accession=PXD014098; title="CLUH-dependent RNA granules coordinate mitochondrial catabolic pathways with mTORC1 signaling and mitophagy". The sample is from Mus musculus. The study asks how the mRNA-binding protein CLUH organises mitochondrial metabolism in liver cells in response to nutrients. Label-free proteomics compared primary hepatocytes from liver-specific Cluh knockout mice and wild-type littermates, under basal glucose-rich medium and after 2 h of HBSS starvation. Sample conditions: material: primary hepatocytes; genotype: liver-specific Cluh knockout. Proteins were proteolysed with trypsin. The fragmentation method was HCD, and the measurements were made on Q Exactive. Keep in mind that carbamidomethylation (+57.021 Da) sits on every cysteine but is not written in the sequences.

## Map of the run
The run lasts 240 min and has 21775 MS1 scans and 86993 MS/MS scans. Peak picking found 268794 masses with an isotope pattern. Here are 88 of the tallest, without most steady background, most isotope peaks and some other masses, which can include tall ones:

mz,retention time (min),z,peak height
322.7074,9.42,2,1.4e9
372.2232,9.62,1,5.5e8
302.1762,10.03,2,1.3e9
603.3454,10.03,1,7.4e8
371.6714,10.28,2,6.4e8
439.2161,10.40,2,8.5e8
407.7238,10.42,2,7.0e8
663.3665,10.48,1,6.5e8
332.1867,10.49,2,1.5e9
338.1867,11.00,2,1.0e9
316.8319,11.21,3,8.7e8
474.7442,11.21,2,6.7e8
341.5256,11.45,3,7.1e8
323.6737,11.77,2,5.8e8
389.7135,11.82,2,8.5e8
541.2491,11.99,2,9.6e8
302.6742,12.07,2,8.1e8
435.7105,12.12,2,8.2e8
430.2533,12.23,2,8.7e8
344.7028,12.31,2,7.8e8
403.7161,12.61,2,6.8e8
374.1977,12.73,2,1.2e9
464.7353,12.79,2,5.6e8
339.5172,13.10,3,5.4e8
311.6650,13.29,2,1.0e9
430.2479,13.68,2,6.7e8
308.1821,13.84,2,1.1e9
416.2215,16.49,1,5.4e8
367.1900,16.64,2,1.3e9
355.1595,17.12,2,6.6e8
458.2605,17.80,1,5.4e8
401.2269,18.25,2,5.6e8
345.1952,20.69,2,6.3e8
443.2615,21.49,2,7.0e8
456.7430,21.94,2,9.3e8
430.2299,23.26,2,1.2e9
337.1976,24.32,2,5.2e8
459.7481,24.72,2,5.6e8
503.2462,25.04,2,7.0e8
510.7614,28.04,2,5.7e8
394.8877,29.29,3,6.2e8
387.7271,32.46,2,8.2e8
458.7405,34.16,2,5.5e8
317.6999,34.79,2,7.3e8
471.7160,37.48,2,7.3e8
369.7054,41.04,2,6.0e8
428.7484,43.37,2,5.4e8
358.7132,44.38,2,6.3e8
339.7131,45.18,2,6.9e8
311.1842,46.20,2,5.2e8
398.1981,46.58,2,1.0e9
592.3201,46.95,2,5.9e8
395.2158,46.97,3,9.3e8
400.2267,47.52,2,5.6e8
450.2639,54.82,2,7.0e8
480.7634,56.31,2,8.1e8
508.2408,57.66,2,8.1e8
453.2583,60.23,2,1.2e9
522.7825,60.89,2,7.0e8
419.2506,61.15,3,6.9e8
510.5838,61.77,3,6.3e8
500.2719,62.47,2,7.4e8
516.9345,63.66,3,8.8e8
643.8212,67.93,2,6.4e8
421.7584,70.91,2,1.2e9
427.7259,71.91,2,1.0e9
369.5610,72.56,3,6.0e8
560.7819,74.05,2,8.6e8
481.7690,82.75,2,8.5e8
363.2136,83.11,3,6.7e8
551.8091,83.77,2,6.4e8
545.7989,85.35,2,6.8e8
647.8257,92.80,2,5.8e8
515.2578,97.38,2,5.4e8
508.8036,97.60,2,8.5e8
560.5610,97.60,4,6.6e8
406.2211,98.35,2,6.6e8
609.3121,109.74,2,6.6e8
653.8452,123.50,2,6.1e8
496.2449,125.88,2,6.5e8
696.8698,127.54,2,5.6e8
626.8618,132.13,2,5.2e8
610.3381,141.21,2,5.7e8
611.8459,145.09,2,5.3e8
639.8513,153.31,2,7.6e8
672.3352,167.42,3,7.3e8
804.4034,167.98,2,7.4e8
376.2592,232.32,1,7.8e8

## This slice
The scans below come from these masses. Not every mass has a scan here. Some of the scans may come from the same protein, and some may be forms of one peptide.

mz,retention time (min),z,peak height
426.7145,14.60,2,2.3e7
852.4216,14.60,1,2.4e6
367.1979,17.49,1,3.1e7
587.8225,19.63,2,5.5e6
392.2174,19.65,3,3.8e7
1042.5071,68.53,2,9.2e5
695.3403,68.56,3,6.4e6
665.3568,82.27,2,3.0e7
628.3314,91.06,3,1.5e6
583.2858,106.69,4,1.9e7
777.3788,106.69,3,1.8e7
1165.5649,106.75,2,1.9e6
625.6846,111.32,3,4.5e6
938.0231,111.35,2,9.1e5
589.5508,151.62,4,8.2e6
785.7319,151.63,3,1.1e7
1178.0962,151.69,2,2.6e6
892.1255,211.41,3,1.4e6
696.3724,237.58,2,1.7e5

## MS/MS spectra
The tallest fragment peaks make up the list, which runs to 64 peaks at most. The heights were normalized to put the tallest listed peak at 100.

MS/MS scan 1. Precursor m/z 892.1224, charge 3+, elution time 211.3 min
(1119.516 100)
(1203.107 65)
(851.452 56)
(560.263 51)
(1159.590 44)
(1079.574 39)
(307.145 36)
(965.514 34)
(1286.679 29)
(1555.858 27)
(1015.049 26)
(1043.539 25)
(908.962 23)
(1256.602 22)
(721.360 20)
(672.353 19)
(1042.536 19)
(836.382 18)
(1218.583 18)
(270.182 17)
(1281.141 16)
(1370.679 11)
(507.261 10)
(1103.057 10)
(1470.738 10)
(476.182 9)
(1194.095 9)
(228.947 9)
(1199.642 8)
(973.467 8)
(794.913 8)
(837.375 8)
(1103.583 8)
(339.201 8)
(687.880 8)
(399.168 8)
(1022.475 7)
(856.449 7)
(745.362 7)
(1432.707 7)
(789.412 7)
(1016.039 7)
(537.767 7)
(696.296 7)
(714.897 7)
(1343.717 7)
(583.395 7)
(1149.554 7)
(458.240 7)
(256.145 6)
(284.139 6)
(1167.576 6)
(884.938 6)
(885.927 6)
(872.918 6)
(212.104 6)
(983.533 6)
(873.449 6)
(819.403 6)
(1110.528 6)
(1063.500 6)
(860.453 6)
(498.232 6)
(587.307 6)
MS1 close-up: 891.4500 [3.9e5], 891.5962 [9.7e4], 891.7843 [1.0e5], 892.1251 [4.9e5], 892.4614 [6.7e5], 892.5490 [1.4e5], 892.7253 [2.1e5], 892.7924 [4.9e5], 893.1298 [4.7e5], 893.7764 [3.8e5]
Top hit: LGVSCEVIDLRTIVPWDVDTVCK
Conf.: 99%
Protein: 2-oxoisovalerate dehydrogenase subunit beta, mitochondrial (Bckdhb, Q6P3A8)
Ion assignments:
  307.145 y2
  507.261 y4
  721.360 y6
  836.382 y7
  1022.475 y8
  1119.516 y9
  560.263 y9++
  1218.583 y10
  1432.707 y12
  794.913 y13++
  851.452 y14++
  908.962 y15++
  965.514 y16++
  1015.049 y17++
  1079.574 y18++
  1159.590 y19++
  1203.107 y20++
  1281.141 y22++
  270.182 b3
  745.362 b7
  973.467 b9
  1343.717 b12
  672.353 b12++
  1555.858 b14
  1194.095 y20-H2O++
  339.201 b4-H2O
  256.145 int(PW-CO)
  284.139 int(PW)
  399.168 int(PWD)
  476.182 int(VSCE)

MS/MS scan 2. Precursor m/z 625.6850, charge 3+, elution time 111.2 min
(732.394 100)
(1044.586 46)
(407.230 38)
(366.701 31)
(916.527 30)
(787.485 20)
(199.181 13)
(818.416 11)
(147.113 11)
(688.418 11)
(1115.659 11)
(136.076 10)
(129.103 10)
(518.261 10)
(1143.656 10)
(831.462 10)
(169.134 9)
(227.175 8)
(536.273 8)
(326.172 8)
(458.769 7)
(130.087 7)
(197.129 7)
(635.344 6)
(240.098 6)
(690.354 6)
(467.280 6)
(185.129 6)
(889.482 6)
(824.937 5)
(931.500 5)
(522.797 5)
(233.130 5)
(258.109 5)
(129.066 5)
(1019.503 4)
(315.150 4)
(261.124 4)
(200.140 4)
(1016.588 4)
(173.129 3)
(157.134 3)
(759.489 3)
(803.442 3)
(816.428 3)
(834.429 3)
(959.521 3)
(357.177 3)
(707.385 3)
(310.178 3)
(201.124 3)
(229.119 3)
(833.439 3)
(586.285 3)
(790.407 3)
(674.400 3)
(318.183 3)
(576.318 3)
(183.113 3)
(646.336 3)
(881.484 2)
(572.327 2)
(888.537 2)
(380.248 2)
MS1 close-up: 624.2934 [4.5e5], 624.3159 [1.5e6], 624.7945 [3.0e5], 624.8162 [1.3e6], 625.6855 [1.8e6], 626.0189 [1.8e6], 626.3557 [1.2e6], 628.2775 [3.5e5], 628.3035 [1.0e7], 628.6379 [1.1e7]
Top hit: ILYRAAVEQVPVEPYK
Conf.: 99%
Protein: 2-oxoisovalerate dehydrogenase subunit beta, mitochondrial (Bckdhb, Q6P3A8)
Ion assignments:
  147.113 y1
  310.178 y2
  407.230 y3
  536.273 y4
  635.344 y5
  732.394 y6
  366.701 y6++
  831.462 y7
  959.521 y8
  824.937 y14++
  881.484 y15++
  227.175 b2
  688.418 b6
  787.485 b7
  916.527 b8
  458.769 b8++
  1044.586 b9
  522.797 b9++
  1143.656 b10
  572.327 b10++
  129.103 y1-H2O
  130.087 y1-NH3
  518.261 y4-H2O
  816.428 y14-NH3++
  199.181 a2
  759.489 a7
  888.537 a8
  1016.588 a9
  1115.659 a10
  169.134 int(VP-CO)
  197.129 int(VP)
  201.124 int(VE-CO)
  229.119 int(VE)
  233.130 int(PY-CO)
  240.098 int(EQ-H2O)
  258.109 int(EQ)
  261.124 int(PY)
  326.172 int(PVE)
  357.177 int(VEQ)
  586.285 int(PVEPY)
  136.076 Imm-Y

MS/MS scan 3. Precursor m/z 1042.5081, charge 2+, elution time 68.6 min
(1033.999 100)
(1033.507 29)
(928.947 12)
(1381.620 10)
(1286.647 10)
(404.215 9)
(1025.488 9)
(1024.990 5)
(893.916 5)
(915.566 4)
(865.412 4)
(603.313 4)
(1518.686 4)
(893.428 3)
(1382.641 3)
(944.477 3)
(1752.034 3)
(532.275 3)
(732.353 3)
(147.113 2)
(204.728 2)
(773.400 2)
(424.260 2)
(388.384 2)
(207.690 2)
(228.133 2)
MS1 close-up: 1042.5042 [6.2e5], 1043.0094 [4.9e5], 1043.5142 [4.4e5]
Top hit: QVAGPLHSNGVEYEAQGAEK
Conf.: 90%
Protein: Sodium-coupled neutral amino acid transporter 4 (Slc38a4, Q8R1S9)
Ion assignments:
  147.113 y1
  404.215 y4
  532.275 y5
  603.313 y6
  732.353 y7
  1381.620 y13
  1518.686 y14
  893.428 y17++
  928.947 y18++
  228.133 b2
  773.400 b8-NH3
  1033.507 p-H2O++
  1033.999 p-NH3++

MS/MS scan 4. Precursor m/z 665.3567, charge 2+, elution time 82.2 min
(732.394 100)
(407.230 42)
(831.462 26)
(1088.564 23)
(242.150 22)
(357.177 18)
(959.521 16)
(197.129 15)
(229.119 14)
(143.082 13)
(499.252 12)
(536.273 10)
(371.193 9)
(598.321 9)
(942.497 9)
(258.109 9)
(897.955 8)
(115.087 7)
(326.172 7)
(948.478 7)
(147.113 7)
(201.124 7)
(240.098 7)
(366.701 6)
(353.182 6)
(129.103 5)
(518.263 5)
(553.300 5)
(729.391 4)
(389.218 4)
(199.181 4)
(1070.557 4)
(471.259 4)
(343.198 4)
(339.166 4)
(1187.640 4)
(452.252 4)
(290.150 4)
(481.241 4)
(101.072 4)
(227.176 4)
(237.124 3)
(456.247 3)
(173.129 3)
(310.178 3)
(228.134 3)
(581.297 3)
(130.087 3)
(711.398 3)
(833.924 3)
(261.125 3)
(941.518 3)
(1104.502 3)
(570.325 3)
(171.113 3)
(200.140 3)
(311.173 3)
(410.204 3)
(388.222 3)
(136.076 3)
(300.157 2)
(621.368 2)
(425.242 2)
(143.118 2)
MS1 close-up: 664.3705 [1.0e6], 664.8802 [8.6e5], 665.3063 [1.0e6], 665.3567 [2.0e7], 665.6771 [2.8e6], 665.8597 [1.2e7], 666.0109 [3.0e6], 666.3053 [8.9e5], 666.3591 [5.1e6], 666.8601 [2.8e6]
Relative to scan 2, the neutral mass is about 545.33 Da lighter. Shared peaks include scan 2's y1, y2, y3, y4, y6, y6++, y7 and y8. Moved by the same mass: scan 2's b6 to 143.082 (b2 here), b7 to 242.150 (b3 here), b8 to 371.193 (b4 here), b9 to 499.252 (b5 here), b10 to 598.321 (b6 here).
Top hit: AAVEQVPVEPYK
Conf.: 99%
Protein: 2-oxoisovalerate dehydrogenase subunit beta, mitochondrial (Bckdhb, Q6P3A8)
Ion assignments:
  147.113 y1
  310.178 y2
  407.230 y3
  536.273 y4
  732.394 y6
  366.701 y6++
  831.462 y7
  959.521 y8
  1088.564 y9
  1187.640 y10
  143.082 b2
  242.150 b3
  371.193 b4
  499.252 b5
  598.321 b6
  129.103 y1-H2O
  130.087 y1-NH3
  389.218 y3-H2O
  518.263 y4-H2O
  941.518 y8-H2O
  942.497 y8-NH3
  471.259 y8-H2O++
  1070.557 y9-H2O
  353.182 b4-H2O
  481.241 b5-H2O
  581.297 b6-NH3
  115.087 a2
  343.198 a4
  570.325 a6
  143.118 int(AV-CO)
  171.113 int(AV)
  197.129 int(VP)
  200.140 int(QV-CO)
  201.124 int(VE-CO)
  228.134 int(QV)
  229.119 int(VE)
  240.098 int(EQ-H2O)
  258.109 int(EQ)
  261.125 int(PY)
  300.157 int(AVE)
  326.172 int(PVE)
  339.166 int(VEQ-H2O)
  357.177 int(VEQ)
  425.242 int(VPVE)
  456.247 int(VEQV)
  101.072 Imm-Q
  136.076 Imm-Y

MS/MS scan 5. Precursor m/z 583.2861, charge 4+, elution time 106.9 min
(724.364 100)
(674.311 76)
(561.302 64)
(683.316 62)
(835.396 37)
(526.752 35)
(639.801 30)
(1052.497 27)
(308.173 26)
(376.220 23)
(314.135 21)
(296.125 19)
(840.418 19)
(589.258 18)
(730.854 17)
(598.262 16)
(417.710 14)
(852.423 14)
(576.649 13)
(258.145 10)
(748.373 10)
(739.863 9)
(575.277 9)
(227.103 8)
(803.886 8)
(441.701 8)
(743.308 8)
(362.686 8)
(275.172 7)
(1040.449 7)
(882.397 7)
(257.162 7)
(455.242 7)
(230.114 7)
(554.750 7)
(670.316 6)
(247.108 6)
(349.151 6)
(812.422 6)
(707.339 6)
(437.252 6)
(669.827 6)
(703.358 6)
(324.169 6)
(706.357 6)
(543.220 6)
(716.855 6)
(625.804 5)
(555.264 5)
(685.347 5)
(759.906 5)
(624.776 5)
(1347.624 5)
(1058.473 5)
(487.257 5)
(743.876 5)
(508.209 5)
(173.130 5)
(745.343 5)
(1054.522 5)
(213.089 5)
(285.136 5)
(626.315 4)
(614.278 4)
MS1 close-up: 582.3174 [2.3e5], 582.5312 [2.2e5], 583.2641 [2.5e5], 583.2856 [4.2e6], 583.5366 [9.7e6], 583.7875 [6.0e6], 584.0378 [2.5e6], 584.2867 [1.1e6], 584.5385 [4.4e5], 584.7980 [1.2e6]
Top hit: VAHFTFHPDPESLQYGQTQK
Conf.: 99%
Protein: 2-oxoisovalerate dehydrogenase subunit beta, mitochondrial (Bckdhb, Q6P3A8)
Ion assignments:
  275.172 y2
  376.220 y3
  561.302 y5
  724.364 y6
  362.686 y6++
  852.423 y7
  308.173 b3
  455.242 b4
  703.358 b6
  840.418 b7
  1052.497 b9
  526.752 b9++
  575.277 b10++
  639.801 b11++
  683.316 b12++
  739.863 b13++
  803.886 b14++
  257.162 y2-H2O
  258.145 y2-NH3
  487.257 y4-NH3
  706.357 y6-H2O
  707.339 y6-NH3
  835.396 y7-NH3
  417.710 y7-H2O++
  685.347 b6-H2O
  1347.624 b12-H2O
  674.311 b12-H2O++
  730.854 b13-H2O++
  812.422 a7
  213.089 int(PD)
  227.103 int(PE)
  230.114 int(QT)
  285.136 int(HF)
  296.125 int(PES-H2O)
  314.135 int(PES)
  349.151 int(QYG)

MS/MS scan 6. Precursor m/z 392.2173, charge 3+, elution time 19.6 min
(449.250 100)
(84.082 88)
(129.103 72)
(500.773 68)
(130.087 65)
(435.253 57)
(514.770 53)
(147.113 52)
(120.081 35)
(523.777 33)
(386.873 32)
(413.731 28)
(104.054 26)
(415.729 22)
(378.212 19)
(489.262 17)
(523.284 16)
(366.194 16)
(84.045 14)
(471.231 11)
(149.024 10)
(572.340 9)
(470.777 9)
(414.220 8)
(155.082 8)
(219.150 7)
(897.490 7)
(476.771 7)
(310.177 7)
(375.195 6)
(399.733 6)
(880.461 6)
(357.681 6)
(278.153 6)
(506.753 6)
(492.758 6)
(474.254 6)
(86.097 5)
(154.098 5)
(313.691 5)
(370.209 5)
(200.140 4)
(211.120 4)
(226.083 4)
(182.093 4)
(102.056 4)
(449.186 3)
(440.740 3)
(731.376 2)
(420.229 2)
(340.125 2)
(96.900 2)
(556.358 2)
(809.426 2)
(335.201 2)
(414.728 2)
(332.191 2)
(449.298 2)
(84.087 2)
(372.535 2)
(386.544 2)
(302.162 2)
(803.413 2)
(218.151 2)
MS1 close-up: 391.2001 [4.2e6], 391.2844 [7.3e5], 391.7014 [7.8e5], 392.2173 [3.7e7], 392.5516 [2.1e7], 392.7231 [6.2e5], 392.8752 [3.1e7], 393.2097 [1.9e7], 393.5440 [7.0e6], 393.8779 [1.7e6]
Top hit: ARLREEAAMK
Conf.: 99%
Protein: Protein FAM162A (Fam162a, Q9D6U8)
Ion assignments:
  147.113 y1
  278.153 y2
  420.229 y4
  474.254 y8++
  313.691 b5++
  378.212 b6++
  413.731 b7++
  897.490 b8
  449.250 b8++
  514.770 b9++
  129.103 y1-H2O
  130.087 y1-NH3
  211.120 b2-NH3
  809.426 b7-NH3
  880.461 b8-NH3
  440.740 b8-NH3++
  386.544 p-NH3+++
  84.045 Imm-E-H2O
  84.082 Imm-K-NH3
  86.097 Imm-L/I
  102.056 Imm-E
  104.054 Imm-M

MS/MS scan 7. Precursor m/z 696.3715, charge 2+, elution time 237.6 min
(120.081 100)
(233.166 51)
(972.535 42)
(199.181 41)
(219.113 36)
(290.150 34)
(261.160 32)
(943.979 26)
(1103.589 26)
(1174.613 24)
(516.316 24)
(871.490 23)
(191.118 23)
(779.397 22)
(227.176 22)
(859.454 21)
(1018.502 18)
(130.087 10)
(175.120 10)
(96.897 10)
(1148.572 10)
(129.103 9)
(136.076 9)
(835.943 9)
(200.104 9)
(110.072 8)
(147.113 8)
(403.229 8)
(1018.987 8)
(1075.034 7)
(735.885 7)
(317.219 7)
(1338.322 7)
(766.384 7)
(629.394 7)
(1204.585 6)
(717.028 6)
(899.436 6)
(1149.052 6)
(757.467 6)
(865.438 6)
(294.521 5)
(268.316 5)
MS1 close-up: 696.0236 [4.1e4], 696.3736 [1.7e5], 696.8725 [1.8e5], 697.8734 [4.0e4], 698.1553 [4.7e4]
Top hit: not identified

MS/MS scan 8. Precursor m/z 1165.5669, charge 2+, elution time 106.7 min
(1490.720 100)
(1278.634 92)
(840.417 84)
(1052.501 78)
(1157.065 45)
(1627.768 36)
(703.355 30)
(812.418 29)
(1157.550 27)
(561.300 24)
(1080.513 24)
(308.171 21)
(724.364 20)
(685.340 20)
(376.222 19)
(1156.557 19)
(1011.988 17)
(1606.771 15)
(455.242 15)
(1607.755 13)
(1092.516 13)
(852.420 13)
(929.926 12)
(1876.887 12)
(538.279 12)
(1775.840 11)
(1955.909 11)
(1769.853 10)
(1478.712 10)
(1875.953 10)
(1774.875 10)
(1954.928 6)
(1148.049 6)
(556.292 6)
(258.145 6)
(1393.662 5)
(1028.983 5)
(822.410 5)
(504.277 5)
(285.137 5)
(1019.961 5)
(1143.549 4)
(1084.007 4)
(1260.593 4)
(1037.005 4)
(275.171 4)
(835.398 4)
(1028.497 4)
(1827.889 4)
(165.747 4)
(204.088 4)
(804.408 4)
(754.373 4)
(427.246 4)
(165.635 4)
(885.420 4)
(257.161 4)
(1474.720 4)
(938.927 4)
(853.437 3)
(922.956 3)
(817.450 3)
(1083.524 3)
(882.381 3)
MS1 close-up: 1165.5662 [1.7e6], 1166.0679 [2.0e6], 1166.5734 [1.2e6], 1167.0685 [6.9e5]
The same neutral mass as scan 5, at another charge and at about the same time. The peaks in common include scan 5's b6, b7, b9, y2, y3, y5, y6 and y7.
Top hit: VAHFTFHPDPESLQYGQTQK
Conf.: 99%
Protein: 2-oxoisovalerate dehydrogenase subunit beta, mitochondrial (Bckdhb, Q6P3A8)
Ion assignments:
  275.171 y2
  376.222 y3
  504.277 y4
  561.300 y5
  724.364 y6
  852.420 y7
  1278.634 y11
  1393.662 y12
  1490.720 y13
  1627.768 y14
  1774.875 y15
  1011.988 y17++
  1080.513 y18++
  308.171 b3
  455.242 b4
  556.292 b5
  703.355 b6
  840.417 b7
  1052.501 b9
  1478.712 b13
  1606.771 b14
  1769.853 b15
  885.420 b15++
  1954.928 b17
  1028.497 b18++
  1092.516 b19++
  257.161 y2-H2O
  258.145 y2-NH3
  835.398 y7-NH3
  929.926 y16-NH3++
  538.279 b5-H2O
  685.340 b6-H2O
  822.410 b7-H2O
  1260.593 b11-H2O
  1019.961 b18-NH3++
  1083.524 b19-H2O++
  1084.007 b19-NH3++
  427.246 a4
  812.418 a7
  1156.557 p-H2O++
  1157.065 p-NH3++
  285.137 int(HF)

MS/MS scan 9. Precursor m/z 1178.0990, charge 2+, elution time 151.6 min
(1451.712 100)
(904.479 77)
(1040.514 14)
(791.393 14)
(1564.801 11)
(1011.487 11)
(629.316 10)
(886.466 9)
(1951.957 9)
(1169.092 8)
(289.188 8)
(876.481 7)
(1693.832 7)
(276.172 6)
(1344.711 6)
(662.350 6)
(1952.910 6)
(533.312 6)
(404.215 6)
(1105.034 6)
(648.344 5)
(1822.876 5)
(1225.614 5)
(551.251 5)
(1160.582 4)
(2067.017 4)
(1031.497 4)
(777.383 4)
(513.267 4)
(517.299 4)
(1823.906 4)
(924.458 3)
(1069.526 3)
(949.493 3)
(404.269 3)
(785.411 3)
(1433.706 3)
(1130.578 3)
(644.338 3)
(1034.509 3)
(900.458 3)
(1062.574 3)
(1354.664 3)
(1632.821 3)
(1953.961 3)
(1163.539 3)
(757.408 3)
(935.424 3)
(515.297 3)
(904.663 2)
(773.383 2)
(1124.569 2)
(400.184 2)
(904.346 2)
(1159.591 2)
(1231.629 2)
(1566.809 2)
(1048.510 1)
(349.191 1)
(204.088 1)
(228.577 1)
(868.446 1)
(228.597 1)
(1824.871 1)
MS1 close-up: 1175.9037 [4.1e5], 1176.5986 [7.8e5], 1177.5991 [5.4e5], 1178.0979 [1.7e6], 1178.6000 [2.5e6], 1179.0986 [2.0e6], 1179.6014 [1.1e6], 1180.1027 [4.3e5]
Top hit: FKKEEEIPETISFEMLDAAK
Conf.: 99%
Protein: Protein FAM162A (Fam162a, Q9D6U8)
Ion assignments:
  289.188 y3
  404.215 y4
  517.299 y5
  648.344 y6
  777.383 y7
  924.458 y8
  1011.487 y9
  1124.569 y10
  1225.614 y11
  1354.664 y12
  1451.712 y13
  1564.801 y14
  1693.832 y15
  1822.876 y16
  1040.514 y18++
  276.172 b2
  404.269 b3
  533.312 b4
  662.350 b5
  791.393 b6
  904.479 b7
  1130.578 b9
  1231.629 b10
  1344.711 b11
  1951.957 b16
  2067.017 b17
  1069.526 b18++
  1105.034 b19++
  1433.706 y13-H2O
  1031.497 y18-H2O++
  515.297 b4-H2O
  644.338 b5-H2O
  773.383 b6-H2O
  886.466 b7-H2O
  876.481 a7
  1169.092 p-H2O++

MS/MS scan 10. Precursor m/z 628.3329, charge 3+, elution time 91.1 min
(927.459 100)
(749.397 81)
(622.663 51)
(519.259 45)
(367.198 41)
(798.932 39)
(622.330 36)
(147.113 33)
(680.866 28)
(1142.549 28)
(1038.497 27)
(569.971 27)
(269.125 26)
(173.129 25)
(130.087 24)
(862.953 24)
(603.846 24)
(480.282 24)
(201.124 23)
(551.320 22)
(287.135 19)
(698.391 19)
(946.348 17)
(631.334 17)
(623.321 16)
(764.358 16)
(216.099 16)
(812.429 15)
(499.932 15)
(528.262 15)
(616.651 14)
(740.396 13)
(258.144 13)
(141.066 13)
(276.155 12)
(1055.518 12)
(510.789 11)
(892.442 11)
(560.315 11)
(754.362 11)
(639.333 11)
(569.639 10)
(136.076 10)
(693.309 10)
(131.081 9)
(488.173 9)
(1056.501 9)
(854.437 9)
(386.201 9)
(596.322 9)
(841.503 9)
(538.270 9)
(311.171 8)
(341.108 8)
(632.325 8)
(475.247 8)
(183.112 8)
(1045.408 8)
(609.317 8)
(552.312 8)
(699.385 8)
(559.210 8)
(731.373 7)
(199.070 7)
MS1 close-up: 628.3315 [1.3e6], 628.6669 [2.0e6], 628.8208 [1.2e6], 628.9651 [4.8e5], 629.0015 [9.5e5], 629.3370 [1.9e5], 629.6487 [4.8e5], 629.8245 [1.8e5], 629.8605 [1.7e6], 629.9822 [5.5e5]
Top hit: GTQVHVIREVASMAQEK
Conf.: 99%
Protein: 2-oxoisovalerate dehydrogenase subunit beta, mitochondrial (Bckdhb, Q6P3A8)
Ion assignments:
  147.113 y1
  276.155 y2
  475.247 y4
  764.358 y7
  631.334 y11++
  680.866 y12++
  749.397 y13++
  798.932 y14++
  862.953 y15++
  287.135 b3
  386.201 b4
  622.330 b6
  510.789 b9++
  560.315 b10++
  740.396 b14++
  130.087 y1-NH3
  258.144 y2-H2O
  854.437 y15-NH3++
  141.066 b2-H2O
  269.125 b3-H2O
  551.320 b10-H2O++
  131.081 a2
  622.663 p-NH3+++

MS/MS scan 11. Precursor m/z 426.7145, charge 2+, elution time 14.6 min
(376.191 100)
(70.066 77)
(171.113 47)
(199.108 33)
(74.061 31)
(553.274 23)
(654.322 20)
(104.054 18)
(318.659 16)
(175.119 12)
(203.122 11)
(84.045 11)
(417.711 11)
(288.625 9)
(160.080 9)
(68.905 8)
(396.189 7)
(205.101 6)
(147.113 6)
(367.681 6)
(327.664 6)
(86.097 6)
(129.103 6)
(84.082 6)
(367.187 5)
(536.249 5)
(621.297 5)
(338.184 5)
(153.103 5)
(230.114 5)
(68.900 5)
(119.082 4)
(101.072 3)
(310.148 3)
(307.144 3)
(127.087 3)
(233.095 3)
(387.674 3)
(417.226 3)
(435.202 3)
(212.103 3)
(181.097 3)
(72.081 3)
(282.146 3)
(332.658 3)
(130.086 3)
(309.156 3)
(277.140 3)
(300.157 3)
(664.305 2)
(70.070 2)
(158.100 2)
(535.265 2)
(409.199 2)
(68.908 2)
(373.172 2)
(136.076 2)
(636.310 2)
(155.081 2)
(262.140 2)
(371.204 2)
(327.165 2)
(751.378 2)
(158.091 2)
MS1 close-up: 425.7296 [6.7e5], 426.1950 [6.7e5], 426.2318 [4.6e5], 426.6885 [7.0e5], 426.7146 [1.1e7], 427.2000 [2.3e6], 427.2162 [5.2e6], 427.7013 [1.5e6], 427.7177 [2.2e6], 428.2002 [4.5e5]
Top hit: TPTQSYR
Conf.: 98%
Protein: Protein FAM162A (Fam162a, Q9D6U8)
Ion assignments:
  175.119 y1
  338.184 y2
  553.274 y4
  277.140 y4++
  654.322 y5
  327.664 y5++
  751.378 y6
  376.191 y6++
  199.108 b2
  300.157 b3
  158.091 y1-NH3
  535.265 y4-H2O
  536.249 y4-NH3
  636.310 y5-H2O
  318.659 y5-H2O++
  367.187 y6-H2O++
  367.681 y6-NH3++
  181.097 b2-H2O
  282.146 b3-H2O
  74.061 a1
  171.113 a2
  417.711 p-H2O++
  212.103 int(TQ-H2O)
  230.114 int(TQ)
  309.156 int(PTQ-H2O)
  327.165 int(PTQ)
  70.066 Imm-P
  84.045 Imm-Q-NH3
  101.072 Imm-Q
  136.076 Imm-Y

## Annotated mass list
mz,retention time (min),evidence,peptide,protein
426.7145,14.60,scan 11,TPTQSYR,Fam162a
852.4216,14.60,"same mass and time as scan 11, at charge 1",TPTQSYR,Fam162a
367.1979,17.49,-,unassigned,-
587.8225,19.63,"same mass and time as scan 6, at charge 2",ARLREEAAMK,Fam162a
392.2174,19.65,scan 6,ARLREEAAMK,Fam162a
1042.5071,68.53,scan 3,QVAGPLHSNGVEYEAQGAEK,Slc38a4
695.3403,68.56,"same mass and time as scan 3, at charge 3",QVAGPLHSNGVEYEAQGAEK,Slc38a4
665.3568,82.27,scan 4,AAVEQVPVEPYK,Bckdhb
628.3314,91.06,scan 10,GTQVHVIREVASMAQEK,Bckdhb
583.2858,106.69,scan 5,VAHFTFHPDPESLQYGQTQK,Bckdhb
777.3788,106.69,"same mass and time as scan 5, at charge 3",VAHFTFHPDPESLQYGQTQK,Bckdhb
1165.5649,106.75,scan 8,VAHFTFHPDPESLQYGQTQK,Bckdhb
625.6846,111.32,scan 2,ILYRAAVEQVPVEPYK,Bckdhb
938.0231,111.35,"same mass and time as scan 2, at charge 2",ILYRAAVEQVPVEPYK,Bckdhb
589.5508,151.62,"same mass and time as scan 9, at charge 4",FKKEEEIPETISFEMLDAAK,Fam162a
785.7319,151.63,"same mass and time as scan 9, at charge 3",FKKEEEIPETISFEMLDAAK,Fam162a
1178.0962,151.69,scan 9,FKKEEEIPETISFEMLDAAK,Fam162a
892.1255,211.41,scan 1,LGVSCEVIDLRTIVPWDVDTVCK,Bckdhb
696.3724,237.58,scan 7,unassigned,-

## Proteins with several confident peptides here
- Scans 1, 2, 4, 5, 8 and 10: 5 peptides of 2-oxoisovalerate dehydrogenase subunit beta, mitochondrial (Bckdhb, Q6P3A8). These scans cover residues 49-68, 240-255 and 276-315 of its 390 residues.
- Scans 6, 9 and 11: 3 peptides of Protein FAM162A (Fam162a, Q9D6U8). These scans cover residues 50-56, 78-97 and 142-151 of its 155 residues.